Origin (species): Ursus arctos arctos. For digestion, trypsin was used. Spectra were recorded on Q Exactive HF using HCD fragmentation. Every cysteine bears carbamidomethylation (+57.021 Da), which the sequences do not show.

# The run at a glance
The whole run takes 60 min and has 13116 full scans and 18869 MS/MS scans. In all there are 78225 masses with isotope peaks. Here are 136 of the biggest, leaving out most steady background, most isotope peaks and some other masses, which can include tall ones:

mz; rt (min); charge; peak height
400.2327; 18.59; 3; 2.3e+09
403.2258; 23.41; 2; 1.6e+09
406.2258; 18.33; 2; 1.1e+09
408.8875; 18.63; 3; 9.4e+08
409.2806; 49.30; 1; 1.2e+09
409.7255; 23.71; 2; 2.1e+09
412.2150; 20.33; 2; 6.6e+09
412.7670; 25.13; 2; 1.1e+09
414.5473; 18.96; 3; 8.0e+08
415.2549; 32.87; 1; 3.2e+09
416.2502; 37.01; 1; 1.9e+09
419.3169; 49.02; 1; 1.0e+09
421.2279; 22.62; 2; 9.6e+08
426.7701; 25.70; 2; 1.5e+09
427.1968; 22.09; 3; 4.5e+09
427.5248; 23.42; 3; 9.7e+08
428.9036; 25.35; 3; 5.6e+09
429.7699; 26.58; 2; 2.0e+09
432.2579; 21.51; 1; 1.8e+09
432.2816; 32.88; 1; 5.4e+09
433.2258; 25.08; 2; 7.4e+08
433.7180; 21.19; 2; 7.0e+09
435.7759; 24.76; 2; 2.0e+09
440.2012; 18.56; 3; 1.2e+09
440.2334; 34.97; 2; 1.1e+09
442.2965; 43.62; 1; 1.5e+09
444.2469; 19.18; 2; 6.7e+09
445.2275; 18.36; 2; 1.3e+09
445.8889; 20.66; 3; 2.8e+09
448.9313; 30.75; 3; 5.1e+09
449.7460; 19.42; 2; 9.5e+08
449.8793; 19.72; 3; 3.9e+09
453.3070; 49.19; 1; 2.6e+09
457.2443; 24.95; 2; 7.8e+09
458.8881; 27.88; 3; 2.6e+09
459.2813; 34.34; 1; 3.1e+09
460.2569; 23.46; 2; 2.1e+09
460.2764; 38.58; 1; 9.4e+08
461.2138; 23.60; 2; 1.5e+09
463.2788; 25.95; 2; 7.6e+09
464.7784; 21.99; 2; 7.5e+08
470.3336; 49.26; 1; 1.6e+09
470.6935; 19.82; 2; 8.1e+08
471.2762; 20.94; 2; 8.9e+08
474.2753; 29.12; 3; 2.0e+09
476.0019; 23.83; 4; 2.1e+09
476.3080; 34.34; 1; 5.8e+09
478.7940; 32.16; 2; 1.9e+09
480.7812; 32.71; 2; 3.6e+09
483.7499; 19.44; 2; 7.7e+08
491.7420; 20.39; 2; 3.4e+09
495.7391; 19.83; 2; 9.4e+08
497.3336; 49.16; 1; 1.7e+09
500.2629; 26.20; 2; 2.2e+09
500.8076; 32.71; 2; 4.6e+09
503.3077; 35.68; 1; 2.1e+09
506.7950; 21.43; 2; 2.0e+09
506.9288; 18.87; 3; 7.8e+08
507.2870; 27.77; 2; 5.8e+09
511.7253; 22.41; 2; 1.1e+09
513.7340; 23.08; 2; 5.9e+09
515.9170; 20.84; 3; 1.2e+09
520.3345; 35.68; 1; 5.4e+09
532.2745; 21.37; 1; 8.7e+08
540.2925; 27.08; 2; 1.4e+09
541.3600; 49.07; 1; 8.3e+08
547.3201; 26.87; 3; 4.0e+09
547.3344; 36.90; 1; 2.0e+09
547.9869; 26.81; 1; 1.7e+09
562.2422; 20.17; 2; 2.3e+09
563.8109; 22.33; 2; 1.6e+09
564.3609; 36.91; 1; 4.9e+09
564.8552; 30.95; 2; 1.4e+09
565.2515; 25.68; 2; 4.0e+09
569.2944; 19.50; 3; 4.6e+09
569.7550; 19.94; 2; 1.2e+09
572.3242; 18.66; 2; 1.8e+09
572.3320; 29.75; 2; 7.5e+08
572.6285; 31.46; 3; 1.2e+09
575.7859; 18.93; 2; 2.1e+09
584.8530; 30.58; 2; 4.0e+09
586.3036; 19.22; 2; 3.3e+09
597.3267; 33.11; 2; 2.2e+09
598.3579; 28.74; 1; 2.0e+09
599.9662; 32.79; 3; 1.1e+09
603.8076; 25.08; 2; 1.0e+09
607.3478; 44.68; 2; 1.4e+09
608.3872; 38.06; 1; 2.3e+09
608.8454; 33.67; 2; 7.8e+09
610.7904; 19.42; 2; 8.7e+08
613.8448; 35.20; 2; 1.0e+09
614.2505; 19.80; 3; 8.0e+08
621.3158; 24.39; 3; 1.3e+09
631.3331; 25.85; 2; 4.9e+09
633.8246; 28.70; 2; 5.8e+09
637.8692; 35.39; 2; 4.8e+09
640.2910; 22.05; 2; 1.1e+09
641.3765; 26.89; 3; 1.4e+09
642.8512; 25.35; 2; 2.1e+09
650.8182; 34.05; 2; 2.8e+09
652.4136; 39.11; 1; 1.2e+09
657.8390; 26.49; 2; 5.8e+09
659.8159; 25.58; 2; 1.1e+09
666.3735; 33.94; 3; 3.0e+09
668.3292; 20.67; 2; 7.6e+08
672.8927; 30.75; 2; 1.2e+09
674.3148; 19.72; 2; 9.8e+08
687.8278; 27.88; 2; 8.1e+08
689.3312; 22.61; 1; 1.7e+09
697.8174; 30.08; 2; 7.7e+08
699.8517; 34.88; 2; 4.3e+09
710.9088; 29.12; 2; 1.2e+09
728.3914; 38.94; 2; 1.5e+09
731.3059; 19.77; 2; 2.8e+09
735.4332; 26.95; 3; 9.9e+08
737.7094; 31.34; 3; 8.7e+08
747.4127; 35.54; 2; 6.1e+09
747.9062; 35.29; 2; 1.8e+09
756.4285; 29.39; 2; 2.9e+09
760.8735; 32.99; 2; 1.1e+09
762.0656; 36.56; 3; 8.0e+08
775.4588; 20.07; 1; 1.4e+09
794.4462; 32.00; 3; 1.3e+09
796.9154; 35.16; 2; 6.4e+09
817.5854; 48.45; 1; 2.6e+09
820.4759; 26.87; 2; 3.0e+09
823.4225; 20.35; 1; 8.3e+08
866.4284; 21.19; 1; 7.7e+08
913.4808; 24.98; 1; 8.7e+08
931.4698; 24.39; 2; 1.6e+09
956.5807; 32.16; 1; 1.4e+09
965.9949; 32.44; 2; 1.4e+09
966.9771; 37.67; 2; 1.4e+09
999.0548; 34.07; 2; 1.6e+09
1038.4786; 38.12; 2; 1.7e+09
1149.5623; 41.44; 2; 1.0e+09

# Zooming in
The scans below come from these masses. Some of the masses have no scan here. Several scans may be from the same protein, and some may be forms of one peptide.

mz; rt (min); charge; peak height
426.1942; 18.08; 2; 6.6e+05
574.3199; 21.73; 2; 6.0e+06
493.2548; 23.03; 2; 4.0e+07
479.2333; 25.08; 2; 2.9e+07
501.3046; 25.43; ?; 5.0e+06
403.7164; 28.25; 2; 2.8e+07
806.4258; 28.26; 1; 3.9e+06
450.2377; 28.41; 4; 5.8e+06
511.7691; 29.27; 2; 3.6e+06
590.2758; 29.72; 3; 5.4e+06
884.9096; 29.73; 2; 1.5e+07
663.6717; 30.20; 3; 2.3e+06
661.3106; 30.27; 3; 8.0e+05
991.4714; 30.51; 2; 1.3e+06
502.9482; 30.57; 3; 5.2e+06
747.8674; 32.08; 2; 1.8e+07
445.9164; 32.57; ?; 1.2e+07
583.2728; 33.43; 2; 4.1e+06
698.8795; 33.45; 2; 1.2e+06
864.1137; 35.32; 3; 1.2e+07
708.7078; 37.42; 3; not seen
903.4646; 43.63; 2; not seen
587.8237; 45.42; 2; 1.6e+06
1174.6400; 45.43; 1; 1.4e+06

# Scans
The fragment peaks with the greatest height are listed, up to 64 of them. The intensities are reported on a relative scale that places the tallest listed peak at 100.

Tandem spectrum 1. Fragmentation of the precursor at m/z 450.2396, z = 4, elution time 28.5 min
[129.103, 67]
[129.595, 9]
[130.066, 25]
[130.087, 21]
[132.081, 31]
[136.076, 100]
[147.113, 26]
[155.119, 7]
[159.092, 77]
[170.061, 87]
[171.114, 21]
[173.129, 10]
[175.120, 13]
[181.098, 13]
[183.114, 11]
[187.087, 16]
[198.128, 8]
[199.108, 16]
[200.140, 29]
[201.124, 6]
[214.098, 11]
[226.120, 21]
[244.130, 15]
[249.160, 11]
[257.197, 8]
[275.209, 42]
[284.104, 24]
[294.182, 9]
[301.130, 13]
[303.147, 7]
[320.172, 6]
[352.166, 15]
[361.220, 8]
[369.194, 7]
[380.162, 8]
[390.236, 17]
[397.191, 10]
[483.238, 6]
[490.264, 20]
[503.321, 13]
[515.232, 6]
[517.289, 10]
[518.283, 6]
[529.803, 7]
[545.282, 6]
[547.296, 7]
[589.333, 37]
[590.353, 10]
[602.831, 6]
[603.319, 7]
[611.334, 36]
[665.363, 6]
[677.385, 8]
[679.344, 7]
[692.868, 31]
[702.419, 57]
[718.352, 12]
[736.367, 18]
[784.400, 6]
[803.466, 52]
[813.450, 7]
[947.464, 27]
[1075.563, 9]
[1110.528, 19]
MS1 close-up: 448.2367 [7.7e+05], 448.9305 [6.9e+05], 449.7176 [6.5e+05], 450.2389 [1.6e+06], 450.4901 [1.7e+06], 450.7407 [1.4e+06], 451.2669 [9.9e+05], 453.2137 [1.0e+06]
Suggested sequence: WNLYYRPQSSLDKK
Estimated probability: 0.99
Assignments: imm. Y at 136.076; imm. W at 159.092; y1-H2O+ at 129.103; y2+ at 275.209; y10++ at 611.334; y11++ at 692.868; y1+ at 147.113; b2-NH3+ at 284.104; y1-NH3+ at 130.087; y3+ at 390.236; y4+ at 503.321; b2+ at 301.130; y5+ at 590.353; b3-NH3+ at 397.191; y2-NH3++ at 129.595; y6+ at 677.385; y2-H2O+ at 257.197; y9++ at 529.803; internal YYR at 483.238; internal YRPQ at 545.282

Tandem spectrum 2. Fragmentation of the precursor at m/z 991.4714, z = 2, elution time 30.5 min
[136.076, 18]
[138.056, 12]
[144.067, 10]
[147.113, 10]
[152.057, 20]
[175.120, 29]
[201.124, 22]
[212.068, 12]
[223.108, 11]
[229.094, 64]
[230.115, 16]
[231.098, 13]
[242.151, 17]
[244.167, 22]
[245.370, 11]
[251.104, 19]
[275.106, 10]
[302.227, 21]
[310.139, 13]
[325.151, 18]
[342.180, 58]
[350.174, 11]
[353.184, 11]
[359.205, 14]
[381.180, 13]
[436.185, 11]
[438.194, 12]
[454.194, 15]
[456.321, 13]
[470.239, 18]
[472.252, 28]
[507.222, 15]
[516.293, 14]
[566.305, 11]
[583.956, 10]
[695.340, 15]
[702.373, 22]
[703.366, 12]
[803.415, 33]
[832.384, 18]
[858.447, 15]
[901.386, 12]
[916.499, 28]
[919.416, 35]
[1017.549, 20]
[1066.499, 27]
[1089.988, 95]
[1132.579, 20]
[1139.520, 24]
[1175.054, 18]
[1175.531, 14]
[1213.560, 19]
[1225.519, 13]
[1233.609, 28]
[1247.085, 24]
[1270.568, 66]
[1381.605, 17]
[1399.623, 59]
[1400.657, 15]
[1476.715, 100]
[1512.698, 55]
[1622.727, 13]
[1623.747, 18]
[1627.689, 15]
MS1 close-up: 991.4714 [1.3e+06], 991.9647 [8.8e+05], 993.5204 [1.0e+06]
Suggested sequence: NNLQLEGFFSSSGEHTSK
Estimated probability: 0.99
Assignments: y12+ at 1270.568; b2+ at 229.094; y13+ at 1399.623; b3+ at 342.180; y14+ at 1512.698; y9+ at 919.416; y4+ at 472.252; y10+ at 1066.499; y11+ at 1213.560; y8+ at 832.384; b3-NH3+ at 325.151; b4+ at 470.239; y15-NH3+ at 1623.747; y13-H2O+ at 1381.605; b6-NH3+ at 695.340; y15-H2O+ at 1622.727; b2-NH3+ at 212.068; b5-NH3+ at 566.305; y1+ at 147.113

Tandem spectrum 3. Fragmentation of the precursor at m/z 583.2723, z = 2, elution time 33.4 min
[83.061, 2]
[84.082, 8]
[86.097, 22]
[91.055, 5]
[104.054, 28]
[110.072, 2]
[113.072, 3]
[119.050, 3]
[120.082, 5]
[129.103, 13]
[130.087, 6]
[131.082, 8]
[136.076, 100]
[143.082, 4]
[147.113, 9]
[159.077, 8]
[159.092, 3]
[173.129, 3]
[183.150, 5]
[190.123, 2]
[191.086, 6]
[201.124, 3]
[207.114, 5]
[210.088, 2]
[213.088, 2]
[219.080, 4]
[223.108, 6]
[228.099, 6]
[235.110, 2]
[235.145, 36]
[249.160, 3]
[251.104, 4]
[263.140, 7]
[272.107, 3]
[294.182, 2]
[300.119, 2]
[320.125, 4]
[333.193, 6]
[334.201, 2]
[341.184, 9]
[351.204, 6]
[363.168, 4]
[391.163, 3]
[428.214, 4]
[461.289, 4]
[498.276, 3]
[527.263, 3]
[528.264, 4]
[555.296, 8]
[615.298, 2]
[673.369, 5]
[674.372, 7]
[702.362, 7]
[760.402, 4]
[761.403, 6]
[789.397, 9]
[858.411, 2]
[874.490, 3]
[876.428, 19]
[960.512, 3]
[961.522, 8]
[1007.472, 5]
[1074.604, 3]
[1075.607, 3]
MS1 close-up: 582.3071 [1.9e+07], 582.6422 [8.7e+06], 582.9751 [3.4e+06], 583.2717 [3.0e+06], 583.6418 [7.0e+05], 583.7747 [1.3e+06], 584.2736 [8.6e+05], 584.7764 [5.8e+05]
Suggested sequence: ASMSSFGFGFK
Estimated probability: 0.99
Assignments: imm. M at 104.054; y8+ at 876.428; y1-H2O+ at 129.103; y7+ at 789.397; y1+ at 147.113; b2+ at 159.077; y5+ at 555.296; a2+ at 131.082; imm. K-NH3 at 84.082; y6+ at 702.362; y3+ at 351.204; y1-NH3+ at 130.087; y3-H2O+ at 333.193; imm. F at 120.082; y9+ at 1007.472; y4+ at 498.276; b3-H2O+ at 272.107; y2+ at 294.182; y8-H2O+ at 858.411

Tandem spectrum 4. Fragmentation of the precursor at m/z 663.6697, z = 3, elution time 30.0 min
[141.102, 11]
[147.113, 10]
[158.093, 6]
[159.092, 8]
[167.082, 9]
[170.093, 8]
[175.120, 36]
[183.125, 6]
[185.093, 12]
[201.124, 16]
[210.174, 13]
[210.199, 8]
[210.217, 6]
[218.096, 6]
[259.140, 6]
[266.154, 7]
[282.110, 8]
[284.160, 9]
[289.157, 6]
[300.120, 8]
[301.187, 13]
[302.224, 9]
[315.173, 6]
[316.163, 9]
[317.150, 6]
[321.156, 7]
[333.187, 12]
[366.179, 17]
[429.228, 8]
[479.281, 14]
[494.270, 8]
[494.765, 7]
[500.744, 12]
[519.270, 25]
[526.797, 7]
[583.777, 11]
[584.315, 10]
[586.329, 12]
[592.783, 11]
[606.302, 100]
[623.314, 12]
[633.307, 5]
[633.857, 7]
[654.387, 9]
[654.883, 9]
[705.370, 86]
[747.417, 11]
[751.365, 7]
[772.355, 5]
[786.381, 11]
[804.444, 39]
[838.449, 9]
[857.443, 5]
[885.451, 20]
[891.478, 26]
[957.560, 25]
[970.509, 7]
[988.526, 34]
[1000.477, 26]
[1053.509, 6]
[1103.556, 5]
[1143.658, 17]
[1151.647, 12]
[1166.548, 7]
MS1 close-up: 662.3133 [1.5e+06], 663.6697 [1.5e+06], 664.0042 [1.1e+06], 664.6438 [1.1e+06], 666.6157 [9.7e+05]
Suggested sequence: DLHKEYVDPSVVSWTGR selected as M+1
Estimated probability: 0.99
Assignments: y5+ at 606.302; y6+ at 705.370; y7+ at 804.444; y1+ at 175.120; y9+ at 988.526; y8+ at 891.478; b8+ at 1000.477; y4+ at 519.270; b7+ at 885.451; b3+ at 366.179; a2+ at 201.124; b5+ at 623.314; y3+ at 333.187; internal PS at 185.093; b8++ at 500.744; b6+ at 786.381; b10-H2O++ at 583.777; b10++ at 592.783; internal PSV at 284.160; y3-NH3+ at 316.163; internal PS-H2O at 167.082; internal DPS-H2O at 282.110; b4+ at 494.270; imm. W at 159.092; internal DPS at 300.120; b10-H2O+ at 1166.548; y9-H2O+ at 970.509; y9++ at 494.765; y1-NH3+ at 158.093; b11-H2O++ at 633.307; y10+ at 1103.556

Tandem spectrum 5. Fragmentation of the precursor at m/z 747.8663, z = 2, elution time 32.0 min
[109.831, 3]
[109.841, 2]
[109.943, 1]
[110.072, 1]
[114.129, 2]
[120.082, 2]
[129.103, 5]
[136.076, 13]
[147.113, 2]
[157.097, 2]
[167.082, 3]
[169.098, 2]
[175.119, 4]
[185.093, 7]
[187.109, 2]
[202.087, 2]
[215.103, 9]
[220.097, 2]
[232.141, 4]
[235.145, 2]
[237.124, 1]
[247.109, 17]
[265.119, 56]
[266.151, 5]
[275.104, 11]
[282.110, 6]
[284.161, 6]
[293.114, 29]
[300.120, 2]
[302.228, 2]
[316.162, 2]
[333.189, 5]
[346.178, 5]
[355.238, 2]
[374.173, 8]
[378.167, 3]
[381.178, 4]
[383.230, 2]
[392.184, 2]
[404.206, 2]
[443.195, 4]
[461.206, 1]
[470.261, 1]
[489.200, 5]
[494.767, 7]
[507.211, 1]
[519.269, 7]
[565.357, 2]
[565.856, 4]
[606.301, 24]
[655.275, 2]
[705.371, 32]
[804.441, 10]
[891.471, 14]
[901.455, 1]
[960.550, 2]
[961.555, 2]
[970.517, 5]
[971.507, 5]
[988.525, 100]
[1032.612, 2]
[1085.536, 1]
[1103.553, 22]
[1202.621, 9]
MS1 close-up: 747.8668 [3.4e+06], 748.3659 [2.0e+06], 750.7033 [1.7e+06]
Suggested sequence: EYVDPSVVSWTGR
Estimated probability: 0.99
Assignments: y9+ at 988.525; a2+ at 265.119; y6+ at 705.371; b2+ at 293.114; y5+ at 606.301; y10+ at 1103.553; y8+ at 891.471; imm. Y at 136.076; b2-H2O+ at 275.104; y7+ at 804.441; internal VD at 215.103; y11+ at 1202.621; b3-H2O+ at 374.173; y9++ at 494.767; y4+ at 519.269; internal PS at 185.093; internal DPS-H2O at 282.110; internal PSV at 284.161; internal PSV-H2O at 266.151; y3+ at 333.189; y9-H2O+ at 970.517; b4-H2O+ at 489.200; y1+ at 175.119; y2+ at 232.141; internal PS-H2O at 167.082; internal YVD at 378.167; internal SV at 187.109; internal PS-CO at 157.097; internal DPS at 300.120; internal PSVV at 383.230; y3-NH3+ at 316.162; b3+ at 392.184; internal SV-H2O at 169.098; y10-H2O+ at 1085.536; b4+ at 507.211; internal PSVVS at 470.261

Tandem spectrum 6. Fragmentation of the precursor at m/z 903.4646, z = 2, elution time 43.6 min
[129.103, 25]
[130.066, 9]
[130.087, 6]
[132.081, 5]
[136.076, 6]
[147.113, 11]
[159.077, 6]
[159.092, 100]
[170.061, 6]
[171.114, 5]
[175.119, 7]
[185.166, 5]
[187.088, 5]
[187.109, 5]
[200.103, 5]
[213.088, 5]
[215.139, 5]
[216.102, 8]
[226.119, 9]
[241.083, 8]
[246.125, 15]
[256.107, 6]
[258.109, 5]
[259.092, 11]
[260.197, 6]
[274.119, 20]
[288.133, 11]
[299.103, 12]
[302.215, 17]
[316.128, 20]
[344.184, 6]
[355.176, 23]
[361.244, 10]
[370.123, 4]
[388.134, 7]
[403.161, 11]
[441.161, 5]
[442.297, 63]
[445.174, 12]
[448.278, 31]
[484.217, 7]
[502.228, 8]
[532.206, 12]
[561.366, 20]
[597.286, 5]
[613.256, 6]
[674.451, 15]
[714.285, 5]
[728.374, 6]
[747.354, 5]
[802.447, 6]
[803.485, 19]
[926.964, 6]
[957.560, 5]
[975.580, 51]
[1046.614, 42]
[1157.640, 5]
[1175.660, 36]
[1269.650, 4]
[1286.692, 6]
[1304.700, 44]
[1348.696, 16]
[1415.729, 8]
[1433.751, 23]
Suggested sequence: VSWEEEAATELLSTLK
Estimated probability: 0.99
Assignments: imm. W at 159.092; y9+ at 975.580; y12+ at 1304.700; y10+ at 1046.614; y11+ at 1175.660; y4+ at 448.278; y1-H2O+ at 129.103; b3-H2O+ at 355.176; y13+ at 1433.751; internal SW at 274.119; internal WE at 316.128; y5+ at 561.366; y7+ at 803.485; internal SW-CO at 246.125; y6+ at 674.451; internal WEE at 445.174; internal SWEE at 532.206; y1+ at 147.113; internal SWE at 403.161; internal EE at 259.092; internal WE-CO at 288.133; y3+ at 361.244; b4+ at 502.228; y13-H2O+ at 1415.729; internal EE-H2O at 241.083; internal EEE at 388.134; b4-H2O+ at 484.217; y2+ at 260.197; b5-H2O+ at 613.256; y1-NH3+ at 130.087; internal TEL at 344.184; internal SW-H2O at 256.107; y12-H2O+ at 1286.692; y11-H2O+ at 1157.640; b2+ at 187.109; y9-H2O+ at 957.560; internal TL at 215.139; internal EEE-H2O at 370.123

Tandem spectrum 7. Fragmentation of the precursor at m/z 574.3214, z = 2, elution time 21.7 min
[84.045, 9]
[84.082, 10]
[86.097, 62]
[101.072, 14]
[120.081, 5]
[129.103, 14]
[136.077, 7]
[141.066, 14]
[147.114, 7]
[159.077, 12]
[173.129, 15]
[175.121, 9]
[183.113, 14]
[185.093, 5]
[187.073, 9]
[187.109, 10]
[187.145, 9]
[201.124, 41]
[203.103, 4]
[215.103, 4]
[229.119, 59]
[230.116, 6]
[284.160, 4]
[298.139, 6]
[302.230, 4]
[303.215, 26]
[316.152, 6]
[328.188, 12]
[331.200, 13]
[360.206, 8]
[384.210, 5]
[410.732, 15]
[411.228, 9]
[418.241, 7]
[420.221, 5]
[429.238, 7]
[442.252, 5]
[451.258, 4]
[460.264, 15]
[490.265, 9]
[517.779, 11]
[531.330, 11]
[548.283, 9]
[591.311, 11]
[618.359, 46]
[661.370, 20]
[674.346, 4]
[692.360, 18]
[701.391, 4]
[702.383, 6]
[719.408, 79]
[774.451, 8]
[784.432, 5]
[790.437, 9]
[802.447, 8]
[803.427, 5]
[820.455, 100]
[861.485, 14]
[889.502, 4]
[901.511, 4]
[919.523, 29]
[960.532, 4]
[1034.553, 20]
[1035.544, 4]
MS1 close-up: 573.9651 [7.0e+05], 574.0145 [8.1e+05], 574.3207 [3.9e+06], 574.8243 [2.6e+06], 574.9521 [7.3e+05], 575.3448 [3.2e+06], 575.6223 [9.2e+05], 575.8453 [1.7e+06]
Suggested sequence: LDVTTSIDRK
Estimated probability: 0.99
Assignments: y7+ at 820.455; y6+ at 719.408; imm. L/I at 86.097; b2+ at 229.119; y5+ at 618.359; a2+ at 201.124; y8+ at 919.523; y2+ at 303.215; y9+ at 1034.553; y7++ at 410.732; y8++ at 460.264; y1-H2O+ at 129.103; b3+ at 328.188; y4+ at 531.330; y9++ at 517.779; internal DV-CO at 187.109; imm. K-NH3 at 84.082; b4-H2O+ at 411.228; y7-H2O+ at 802.447; y6++ at 360.206; y3+ at 418.241; y1+ at 147.114; b4+ at 429.238; internal DVT-H2O at 298.139; internal DVT at 316.152; y6-NH3+ at 702.383; internal TT-H2O at 185.093; y7-NH3+ at 803.427; internal DV at 215.103; y8-H2O+ at 901.511; y8-H2O++ at 451.258; y6-H2O+ at 701.391; internal TT at 203.103

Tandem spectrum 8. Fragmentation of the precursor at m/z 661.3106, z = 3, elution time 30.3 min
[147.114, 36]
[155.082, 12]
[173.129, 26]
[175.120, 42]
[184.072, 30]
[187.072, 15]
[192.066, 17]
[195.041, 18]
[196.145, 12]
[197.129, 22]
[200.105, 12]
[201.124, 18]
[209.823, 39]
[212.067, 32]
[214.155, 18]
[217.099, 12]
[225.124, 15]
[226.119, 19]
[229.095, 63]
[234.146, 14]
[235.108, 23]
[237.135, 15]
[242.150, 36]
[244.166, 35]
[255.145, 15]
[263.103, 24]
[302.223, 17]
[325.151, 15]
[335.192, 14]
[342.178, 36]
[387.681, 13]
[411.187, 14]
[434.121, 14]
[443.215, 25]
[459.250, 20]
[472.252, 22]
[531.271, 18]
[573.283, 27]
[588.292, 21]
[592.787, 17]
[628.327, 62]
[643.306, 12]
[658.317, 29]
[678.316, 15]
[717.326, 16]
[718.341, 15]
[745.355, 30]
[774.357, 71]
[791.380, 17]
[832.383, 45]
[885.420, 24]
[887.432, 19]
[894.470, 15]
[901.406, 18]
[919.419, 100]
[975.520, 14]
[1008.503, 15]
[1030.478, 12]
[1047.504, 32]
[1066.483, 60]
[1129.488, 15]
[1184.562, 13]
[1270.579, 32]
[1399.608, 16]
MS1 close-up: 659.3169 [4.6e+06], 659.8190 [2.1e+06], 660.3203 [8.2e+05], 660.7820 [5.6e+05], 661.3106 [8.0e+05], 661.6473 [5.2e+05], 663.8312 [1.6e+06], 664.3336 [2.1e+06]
The same neutral mass as scan 2, at another charge and at about the same time. Shared peaks include that scan's b3+, y1+, y4+, y8+, y9+, y10+, y12+ and y13+.
Suggested sequence: NNLQLEGFFSSSGEHTSK
Estimated probability: 0.90
Assignments: y9+ at 919.419; b2+ at 229.095; y10+ at 1066.483; y8+ at 832.383; y1+ at 147.114; b3+ at 342.178; b2-NH3+ at 212.067; y12+ at 1270.579; y7+ at 745.355; y6+ at 658.317; y4+ at 472.252; y9-H2O+ at 901.406; y13+ at 1399.608; b3-NH3+ at 325.151; y2+ at 234.146; y3+ at 335.192

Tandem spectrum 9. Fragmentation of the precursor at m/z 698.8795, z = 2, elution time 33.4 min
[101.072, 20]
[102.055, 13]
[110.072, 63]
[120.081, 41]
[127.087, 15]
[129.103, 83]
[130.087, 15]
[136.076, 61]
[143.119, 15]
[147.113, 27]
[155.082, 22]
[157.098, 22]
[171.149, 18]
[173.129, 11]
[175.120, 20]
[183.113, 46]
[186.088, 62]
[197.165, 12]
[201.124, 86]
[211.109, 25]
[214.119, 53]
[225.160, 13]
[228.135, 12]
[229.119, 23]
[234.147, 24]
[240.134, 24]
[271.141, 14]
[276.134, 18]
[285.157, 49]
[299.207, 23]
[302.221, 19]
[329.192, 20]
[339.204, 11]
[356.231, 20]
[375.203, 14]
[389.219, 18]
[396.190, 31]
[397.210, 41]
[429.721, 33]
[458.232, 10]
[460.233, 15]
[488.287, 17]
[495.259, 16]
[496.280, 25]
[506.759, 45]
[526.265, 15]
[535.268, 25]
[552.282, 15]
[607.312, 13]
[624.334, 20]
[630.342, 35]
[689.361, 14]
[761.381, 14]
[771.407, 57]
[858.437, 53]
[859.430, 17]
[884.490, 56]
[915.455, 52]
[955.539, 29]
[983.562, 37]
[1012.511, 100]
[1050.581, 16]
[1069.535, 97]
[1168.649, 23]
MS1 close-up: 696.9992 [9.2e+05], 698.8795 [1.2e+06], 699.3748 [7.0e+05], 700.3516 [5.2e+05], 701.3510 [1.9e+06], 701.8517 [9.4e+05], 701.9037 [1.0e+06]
Suggested sequence: EVGQVLFQVYSK
Estimated probability: 0.99
Assignments: a2+ at 201.124; y1-H2O+ at 129.103; imm. Y at 136.076; y6+ at 771.407; y7+ at 884.490; internal VGQ at 285.157; y3+ at 397.210; imm. F at 120.081; y8+ at 983.562; b4-H2O+ at 396.190; y1+ at 147.113; b2-H2O+ at 211.109; y4+ at 496.280; y2+ at 234.147; y10+ at 1168.649; b2+ at 229.119; imm. Q at 101.072; y5+ at 624.334; internal LFQ at 389.219; internal QVLF at 488.287; b5-H2O+ at 495.259; y1-NH3+ at 130.087; internal FQV at 375.203; a1+ at 102.055; y5-NH3+ at 607.312
Probable co-eluting peptide: GVGLGPGPMGLMGPR, charge 2, m/z 698.37; its peaks: b2+ at 157.098; y1+ at 175.120; b3+ at 214.119; y3+ at 329.192; y4+ at 460.233; y6+ at 630.342; y7+ at 761.381; y8+ at 858.437; y9+ at 915.455; y10+ at 1012.511; y11+ at 1069.535

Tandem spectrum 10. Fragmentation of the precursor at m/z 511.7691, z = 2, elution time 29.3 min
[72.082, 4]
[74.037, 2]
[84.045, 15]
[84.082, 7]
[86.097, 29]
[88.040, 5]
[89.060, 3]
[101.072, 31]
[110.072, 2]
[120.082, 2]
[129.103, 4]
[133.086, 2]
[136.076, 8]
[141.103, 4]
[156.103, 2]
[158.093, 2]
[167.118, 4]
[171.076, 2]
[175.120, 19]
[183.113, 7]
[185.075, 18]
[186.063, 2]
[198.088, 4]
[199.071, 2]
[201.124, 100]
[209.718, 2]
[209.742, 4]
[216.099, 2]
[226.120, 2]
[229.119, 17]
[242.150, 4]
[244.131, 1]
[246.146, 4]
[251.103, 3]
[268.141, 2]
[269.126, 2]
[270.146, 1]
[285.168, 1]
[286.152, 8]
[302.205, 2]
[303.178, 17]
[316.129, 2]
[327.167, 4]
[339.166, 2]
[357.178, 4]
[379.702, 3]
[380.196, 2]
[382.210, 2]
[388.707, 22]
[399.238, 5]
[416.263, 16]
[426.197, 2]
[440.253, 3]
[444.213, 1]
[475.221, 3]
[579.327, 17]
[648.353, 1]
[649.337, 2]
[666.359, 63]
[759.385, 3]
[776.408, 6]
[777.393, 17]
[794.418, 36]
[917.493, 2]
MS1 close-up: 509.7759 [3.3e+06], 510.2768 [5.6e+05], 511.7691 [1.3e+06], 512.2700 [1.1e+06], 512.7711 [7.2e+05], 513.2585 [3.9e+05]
Suggested sequence: DLQSYLQR
Estimated probability: 0.99
Assignments: a2+ at 201.124; y5+ at 666.359; y6+ at 794.418; imm. Q at 101.072; imm. L/I at 86.097; y6-H2O++ at 388.707; y1+ at 175.120; y6-NH3+ at 777.393; b2+ at 229.119; y2+ at 303.178; y4+ at 579.327; y3+ at 416.263; imm. Q-NH3 at 84.045; y2-NH3+ at 286.152; imm. Y at 136.076; y6-H2O+ at 776.408; a1+ at 88.040; y3-NH3+ at 399.238; b3+ at 357.178; internal LQ at 242.150; internal QS-H2O at 198.088; internal SY at 251.103; y5-NH3+ at 649.337; internal QS at 216.099; y1-NH3+ at 158.093; b4-H2O+ at 426.197; b3-H2O+ at 339.166; y5-H2O+ at 648.353; y2-H2O+ at 285.168; b4+ at 444.213

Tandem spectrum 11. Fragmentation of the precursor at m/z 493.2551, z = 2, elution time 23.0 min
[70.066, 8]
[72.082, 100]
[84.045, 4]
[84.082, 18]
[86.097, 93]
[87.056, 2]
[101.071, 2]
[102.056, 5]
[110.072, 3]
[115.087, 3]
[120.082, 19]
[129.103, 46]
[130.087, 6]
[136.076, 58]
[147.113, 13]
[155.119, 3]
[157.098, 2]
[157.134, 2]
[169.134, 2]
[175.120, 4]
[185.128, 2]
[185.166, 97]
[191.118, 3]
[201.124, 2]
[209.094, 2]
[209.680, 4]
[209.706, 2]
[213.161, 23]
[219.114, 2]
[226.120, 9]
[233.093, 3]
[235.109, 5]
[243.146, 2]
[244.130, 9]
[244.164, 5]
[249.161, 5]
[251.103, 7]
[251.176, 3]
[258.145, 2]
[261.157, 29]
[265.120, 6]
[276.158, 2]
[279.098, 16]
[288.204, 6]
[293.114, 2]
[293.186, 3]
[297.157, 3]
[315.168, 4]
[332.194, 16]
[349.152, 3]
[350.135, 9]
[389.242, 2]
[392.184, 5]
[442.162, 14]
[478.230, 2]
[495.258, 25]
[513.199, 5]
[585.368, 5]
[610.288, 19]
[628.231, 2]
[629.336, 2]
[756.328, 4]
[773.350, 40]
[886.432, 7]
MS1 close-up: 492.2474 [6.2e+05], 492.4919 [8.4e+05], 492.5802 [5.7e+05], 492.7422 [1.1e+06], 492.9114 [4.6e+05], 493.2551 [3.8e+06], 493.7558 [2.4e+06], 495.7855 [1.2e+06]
Suggested sequence: VLYDYANK
Estimated probability: 0.99
Assignments: imm. V at 72.082; a2+ at 185.166; imm. L/I at 86.097; imm. Y at 136.076; y1-H2O+ at 129.103; y6+ at 773.350; y2+ at 261.157; y4+ at 495.258; b2+ at 213.161; y5+ at 610.288; imm. K-NH3 at 84.082; internal YD at 279.098; y3+ at 332.194; internal YDY at 442.162; y1+ at 147.113; y2-NH3+ at 244.130; internal DYA at 350.135; y7+ at 886.432; internal YD-CO at 251.103; y1-NH3+ at 130.087; internal YDYA at 513.199; internal YA at 235.109; internal LYD at 392.184; y6-NH3+ at 756.328; y3-NH3+ at 315.168; internal YAN at 349.152; y4-NH3+ at 478.230; y2-H2O+ at 243.146; imm. N at 87.056

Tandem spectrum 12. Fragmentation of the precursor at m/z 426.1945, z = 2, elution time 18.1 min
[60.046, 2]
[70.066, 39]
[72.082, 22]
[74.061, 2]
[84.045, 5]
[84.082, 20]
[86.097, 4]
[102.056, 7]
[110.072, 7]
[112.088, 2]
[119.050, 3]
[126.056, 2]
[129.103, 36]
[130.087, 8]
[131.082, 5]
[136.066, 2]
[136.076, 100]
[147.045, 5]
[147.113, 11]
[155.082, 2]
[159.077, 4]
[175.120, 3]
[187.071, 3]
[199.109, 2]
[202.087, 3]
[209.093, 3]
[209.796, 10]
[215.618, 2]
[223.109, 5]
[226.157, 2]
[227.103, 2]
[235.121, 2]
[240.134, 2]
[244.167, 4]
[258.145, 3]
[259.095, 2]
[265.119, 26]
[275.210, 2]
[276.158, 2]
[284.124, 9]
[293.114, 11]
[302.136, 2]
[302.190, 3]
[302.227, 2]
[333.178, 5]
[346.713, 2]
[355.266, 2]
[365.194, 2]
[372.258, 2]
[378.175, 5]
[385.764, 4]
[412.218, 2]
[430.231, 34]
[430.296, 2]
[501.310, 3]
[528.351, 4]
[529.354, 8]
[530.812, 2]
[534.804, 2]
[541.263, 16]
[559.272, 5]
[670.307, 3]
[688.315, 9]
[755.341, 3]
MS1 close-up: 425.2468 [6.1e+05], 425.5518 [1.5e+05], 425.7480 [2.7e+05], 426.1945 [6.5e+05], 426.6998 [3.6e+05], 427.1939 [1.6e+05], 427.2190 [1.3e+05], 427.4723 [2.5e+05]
Suggested sequence: YEEPGEK
Estimated probability: 0.99
Assignments: imm. Y at 136.076; imm. P at 70.066; y1-H2O+ at 129.103; y4+ at 430.231; a2+ at 265.119; imm. K-NH3 at 84.082; y5-H2O+ at 541.263; b2+ at 293.114; y1+ at 147.113; y6+ at 688.315; internal EPG at 284.124; y1-NH3+ at 130.087; imm. E at 102.056; y5+ at 559.272; y3+ at 333.178; imm. E-H2O at 84.045; internal GE-CO at 159.077; y2-H2O+ at 258.145; y6-H2O+ at 670.307; internal GE at 187.071; internal EP-H2O at 209.093; internal EP-CO at 199.109; internal PG at 155.082; y4-H2O+ at 412.218; y2+ at 276.158; internal EP at 227.103; y4++ at 215.618; internal EE at 259.095

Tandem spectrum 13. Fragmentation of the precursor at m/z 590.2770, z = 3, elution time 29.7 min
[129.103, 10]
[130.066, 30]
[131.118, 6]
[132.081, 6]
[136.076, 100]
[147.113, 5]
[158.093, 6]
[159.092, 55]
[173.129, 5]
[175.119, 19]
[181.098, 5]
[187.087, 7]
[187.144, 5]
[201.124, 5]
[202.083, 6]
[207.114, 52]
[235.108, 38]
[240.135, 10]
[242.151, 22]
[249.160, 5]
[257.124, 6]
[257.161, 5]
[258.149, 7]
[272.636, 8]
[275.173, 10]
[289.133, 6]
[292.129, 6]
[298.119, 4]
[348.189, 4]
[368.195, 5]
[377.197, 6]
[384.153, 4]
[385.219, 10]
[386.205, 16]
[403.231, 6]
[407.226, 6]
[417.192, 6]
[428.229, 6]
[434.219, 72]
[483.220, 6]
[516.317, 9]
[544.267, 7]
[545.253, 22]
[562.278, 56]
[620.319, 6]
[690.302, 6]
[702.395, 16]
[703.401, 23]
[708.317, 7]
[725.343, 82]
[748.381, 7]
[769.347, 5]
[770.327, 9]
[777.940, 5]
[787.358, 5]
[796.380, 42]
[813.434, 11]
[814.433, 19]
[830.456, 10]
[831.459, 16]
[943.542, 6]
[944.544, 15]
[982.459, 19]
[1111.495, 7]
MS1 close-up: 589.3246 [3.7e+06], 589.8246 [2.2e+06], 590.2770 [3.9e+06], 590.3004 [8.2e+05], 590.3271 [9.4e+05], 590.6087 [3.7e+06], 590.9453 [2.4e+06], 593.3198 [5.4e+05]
Suggested sequence: GSLQNSAEWAYQGAMR
Estimated probability: 0.99
Assignments: imm. Y at 136.076; y6+ at 725.343; y4+ at 434.219; y5+ at 562.278; imm. W at 159.092; internal AY-CO at 207.114; y7+ at 796.380; internal AY at 235.108; internal LQ at 242.151; y5-NH3+ at 545.253; y8+ at 982.459; y1+ at 175.119; b4+ at 386.205; b3-H2O+ at 240.135; b8-NH3+ at 770.327; y9+ at 1111.495; b3+ at 258.149; y6-NH3+ at 708.317; internal YQ at 292.129; internal NS at 202.083; y4-NH3+ at 417.192; b5-NH3+ at 483.220; y2-NH3+ at 289.133; y1-NH3+ at 158.093; y3+ at 377.197; internal QGA at 257.124; b4-H2O+ at 368.195; internal SL at 201.124; b8+ at 787.358; b8-H2O+ at 769.347; internal SL-CO at 173.129

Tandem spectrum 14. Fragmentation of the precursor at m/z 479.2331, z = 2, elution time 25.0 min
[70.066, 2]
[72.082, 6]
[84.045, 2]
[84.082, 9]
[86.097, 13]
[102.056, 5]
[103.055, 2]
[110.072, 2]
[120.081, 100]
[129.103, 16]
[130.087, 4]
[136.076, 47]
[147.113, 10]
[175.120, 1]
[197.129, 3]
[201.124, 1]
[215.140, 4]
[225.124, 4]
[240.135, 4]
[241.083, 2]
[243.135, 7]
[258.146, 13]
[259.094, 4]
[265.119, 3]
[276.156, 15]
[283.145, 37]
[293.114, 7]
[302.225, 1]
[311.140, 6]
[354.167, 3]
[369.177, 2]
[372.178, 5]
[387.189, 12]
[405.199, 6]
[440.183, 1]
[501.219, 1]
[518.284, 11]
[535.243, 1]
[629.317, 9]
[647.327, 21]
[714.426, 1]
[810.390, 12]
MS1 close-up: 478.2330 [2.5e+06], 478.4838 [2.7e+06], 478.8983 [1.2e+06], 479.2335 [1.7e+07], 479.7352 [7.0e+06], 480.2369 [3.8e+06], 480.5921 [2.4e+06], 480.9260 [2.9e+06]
Suggested sequence: FYELEEK
Estimated probability: 0.99
Assignments: imm. F at 120.081; imm. Y at 136.076; a2+ at 283.145; y5+ at 647.327; y1-H2O+ at 129.103; y2+ at 276.156; imm. L/I at 86.097; y2-H2O+ at 258.146; y3-H2O+ at 387.189; y6+ at 810.390; y4+ at 518.284; y1+ at 147.113; y5-H2O+ at 629.317; imm. K-NH3 at 84.082; internal EL at 243.135; internal YE at 293.114; y3+ at 405.199; b2+ at 311.140; imm. E at 102.056; internal ELE at 372.178; y1-NH3+ at 130.087; internal EL-CO at 215.140; internal EE at 259.094; internal EL-H2O at 225.124; internal YE-CO at 265.119; internal ELE-H2O at 354.167; imm. E-H2O at 84.045; internal EE-H2O at 241.083; internal YELE at 535.243; b3+ at 440.183; internal ELEE at 501.219

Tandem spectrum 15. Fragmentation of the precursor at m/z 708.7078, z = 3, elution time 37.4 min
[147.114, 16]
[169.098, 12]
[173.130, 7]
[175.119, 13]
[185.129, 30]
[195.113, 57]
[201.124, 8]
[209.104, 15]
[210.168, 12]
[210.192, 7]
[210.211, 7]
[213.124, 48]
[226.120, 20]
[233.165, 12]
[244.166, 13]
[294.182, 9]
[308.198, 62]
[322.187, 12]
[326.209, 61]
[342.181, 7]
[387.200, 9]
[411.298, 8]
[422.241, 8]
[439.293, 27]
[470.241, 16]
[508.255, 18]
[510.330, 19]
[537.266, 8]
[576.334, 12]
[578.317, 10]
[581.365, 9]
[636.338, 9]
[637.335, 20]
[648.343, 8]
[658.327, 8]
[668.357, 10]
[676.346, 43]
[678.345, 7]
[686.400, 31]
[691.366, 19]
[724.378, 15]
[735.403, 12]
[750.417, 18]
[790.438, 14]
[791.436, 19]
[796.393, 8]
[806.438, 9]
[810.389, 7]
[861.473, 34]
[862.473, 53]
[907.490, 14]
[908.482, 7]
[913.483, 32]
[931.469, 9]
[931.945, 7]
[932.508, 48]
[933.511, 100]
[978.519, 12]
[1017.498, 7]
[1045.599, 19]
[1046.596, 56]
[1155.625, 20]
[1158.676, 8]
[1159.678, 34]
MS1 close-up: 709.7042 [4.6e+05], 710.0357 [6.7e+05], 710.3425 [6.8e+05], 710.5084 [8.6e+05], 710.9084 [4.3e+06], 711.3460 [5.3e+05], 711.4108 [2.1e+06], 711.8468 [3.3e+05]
Suggested sequence: AHIGEPAPPFQATAVVDGAFK selected as M+1
Estimated probability: 0.99
Assignments: b7+ at 676.346; b5+ at 508.255; y1+ at 147.114; y14++ at 724.378; b2+ at 209.104; y9+ at 907.490; b3+ at 322.187; y10+ at 978.519; y7+ at 735.403; b8++ at 387.200; y8+ at 806.438; y2+ at 294.182; y6+ at 636.338; b7-H2O+ at 658.327; a7+ at 648.343; y5+ at 537.266; y4+ at 422.241; b10+ at 1017.498

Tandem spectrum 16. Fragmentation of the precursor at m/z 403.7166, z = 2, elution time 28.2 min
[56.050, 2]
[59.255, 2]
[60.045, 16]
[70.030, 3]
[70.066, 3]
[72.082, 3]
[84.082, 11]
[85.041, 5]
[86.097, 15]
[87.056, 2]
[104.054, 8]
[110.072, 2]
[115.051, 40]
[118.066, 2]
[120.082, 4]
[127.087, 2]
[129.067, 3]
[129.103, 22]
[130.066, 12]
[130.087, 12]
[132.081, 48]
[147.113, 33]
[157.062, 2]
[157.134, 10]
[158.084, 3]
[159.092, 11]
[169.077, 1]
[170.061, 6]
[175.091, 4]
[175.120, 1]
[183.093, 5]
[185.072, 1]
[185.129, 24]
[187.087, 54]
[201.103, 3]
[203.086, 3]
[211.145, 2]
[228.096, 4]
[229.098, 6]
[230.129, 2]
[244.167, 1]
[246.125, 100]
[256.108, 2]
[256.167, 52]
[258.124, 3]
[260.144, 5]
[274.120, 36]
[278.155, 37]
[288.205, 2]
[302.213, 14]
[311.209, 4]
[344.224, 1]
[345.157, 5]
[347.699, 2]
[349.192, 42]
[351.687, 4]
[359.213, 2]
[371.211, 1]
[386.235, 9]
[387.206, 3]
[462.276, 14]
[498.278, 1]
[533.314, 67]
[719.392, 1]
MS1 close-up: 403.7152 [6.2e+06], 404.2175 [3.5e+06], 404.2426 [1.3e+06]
Suggested sequence: SWAIAMK
Estimated probability: 0.99
Assignments: a2+ at 246.125; y5+ at 533.314; internal AIA at 256.167; y3+ at 349.192; y2+ at 278.155; b2+ at 274.120; y1+ at 147.113; internal AI at 185.129; y1-H2O+ at 129.103; a1+ at 60.045; imm. L/I at 86.097; y4+ at 462.276; y1-NH3+ at 130.087; imm. W at 159.092; imm. K-NH3 at 84.082; internal AI-CO at 157.134; imm. M at 104.054; b3+ at 345.157; y2-H2O+ at 260.144; y6-NH3++ at 351.687; internal AM-CO at 175.091; internal AM at 203.086; internal AIAM at 387.206; internal WA at 258.124; b2-H2O+ at 256.108; internal WA-CO at 230.129; internal WAI at 371.211; y6+ at 719.392

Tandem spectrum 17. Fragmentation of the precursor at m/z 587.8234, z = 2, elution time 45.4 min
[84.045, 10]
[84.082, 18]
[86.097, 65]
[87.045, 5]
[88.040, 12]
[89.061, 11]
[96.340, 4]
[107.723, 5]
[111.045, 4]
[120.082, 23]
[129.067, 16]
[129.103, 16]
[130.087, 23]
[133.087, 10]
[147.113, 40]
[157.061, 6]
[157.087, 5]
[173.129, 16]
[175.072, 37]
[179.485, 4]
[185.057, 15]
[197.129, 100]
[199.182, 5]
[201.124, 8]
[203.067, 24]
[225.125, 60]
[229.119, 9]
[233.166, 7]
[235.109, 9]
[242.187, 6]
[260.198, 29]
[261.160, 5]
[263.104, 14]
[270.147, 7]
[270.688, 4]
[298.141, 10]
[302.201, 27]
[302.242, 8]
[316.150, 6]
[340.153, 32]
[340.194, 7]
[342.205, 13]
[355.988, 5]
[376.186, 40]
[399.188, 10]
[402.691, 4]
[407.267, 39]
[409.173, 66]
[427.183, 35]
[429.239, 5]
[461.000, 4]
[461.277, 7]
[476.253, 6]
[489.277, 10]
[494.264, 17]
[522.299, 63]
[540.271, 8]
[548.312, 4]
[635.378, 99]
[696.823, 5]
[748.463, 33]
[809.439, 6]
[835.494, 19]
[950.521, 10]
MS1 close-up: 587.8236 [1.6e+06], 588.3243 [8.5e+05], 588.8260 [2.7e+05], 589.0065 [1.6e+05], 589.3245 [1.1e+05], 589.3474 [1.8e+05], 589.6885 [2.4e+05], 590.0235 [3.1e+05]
Suggested sequence: [-17.0265]-QIDSLIDFLK
Estimated probability: 0.99
Assignments: a2+ at 197.129; y5+ at 635.378; b4-H2O+ at 409.173; imm. L/I at 86.097; y4+ at 522.299; b2+ at 225.125; y1+ at 147.113; internal IDF at 376.186; y3+ at 407.267; internal DS-CO at 175.072; b4+ at 427.183; y6+ at 748.463; b3+ at 340.153; y2+ at 260.198; internal DS at 203.067; y1-NH3+ at 130.087; imm. F at 120.082; y7+ at 835.494; imm. K-NH3 at 84.082; y1-H2O+ at 129.103; internal SL-CO at 173.129; internal DS-H2O at 185.057; internal DF at 263.104; internal LID at 342.205; imm. D at 88.040; a1+ at 84.045; a4+ at 399.188; y8+ at 950.521; internal IDS-H2O at 298.141; internal ID at 229.119; internal DF-CO at 235.109; internal SL at 201.124; b5+ at 540.271; internal FL-CO at 233.166; y2-H2O+ at 242.187; internal IDS at 316.150; internal IDSL at 429.239; internal FL at 261.160

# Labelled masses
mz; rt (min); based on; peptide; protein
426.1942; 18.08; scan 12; YEEPGEK; APOB
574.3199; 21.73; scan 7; LDVTTSIDRK; APOB
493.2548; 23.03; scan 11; VLYDYANK; APOB
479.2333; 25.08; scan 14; FYELEEK; APOB
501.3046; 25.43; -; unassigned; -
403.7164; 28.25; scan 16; SWAIAMK; APOB
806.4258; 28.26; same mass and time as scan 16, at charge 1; SWAIAMK; APOB
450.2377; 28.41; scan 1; WNLYYRPQSSLDKK; APOB
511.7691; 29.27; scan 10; DLQSYLQR; APOB
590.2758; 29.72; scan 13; GSLQNSAEWAYQGAMR; APOB
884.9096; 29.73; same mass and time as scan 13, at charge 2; GSLQNSAEWAYQGAMR; APOB
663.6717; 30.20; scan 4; DLHKEYVDPSVVSWTGR selected as M+1; APOB
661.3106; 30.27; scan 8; NNLQLEGFFSSSGEHTSK; APOB
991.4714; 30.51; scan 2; NNLQLEGFFSSSGEHTSK; APOB
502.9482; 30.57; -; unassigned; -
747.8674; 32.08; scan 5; EYVDPSVVSWTGR; APOB
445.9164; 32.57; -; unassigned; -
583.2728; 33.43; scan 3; ASMSSFGFGFK; C8B
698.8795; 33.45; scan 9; EVGQVLFQVYSK; APOB
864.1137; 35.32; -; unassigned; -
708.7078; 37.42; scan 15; AHIGEPAPPFQATAVVDGAFK selected as M+1; PRDX2
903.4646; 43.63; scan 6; VSWEEEAATELLSTLK; APOB
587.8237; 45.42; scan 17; [-17.0265]-QIDSLIDFLK; APOB
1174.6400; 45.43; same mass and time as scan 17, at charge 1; [-17.0265]-QIDSLIDFLK; APOB

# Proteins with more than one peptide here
- Scans 1, 2, 4, 5, 6, 7, 8, 9, 10, 11, 12, 13, 14, 16 and 17: 14 peptides of Apolipoprotein B (APOB, A0A452SJS0, Ursus americanus). These scans cover residues 3433-3450, 3554-3563, 3886-3899, 3909-3915, 3920-3935, 3944-3951, 3970-3985, 4054-4063, 4088-4099, 4173-4180, 4254-4277 and 4350-4356 of its 4436 residues.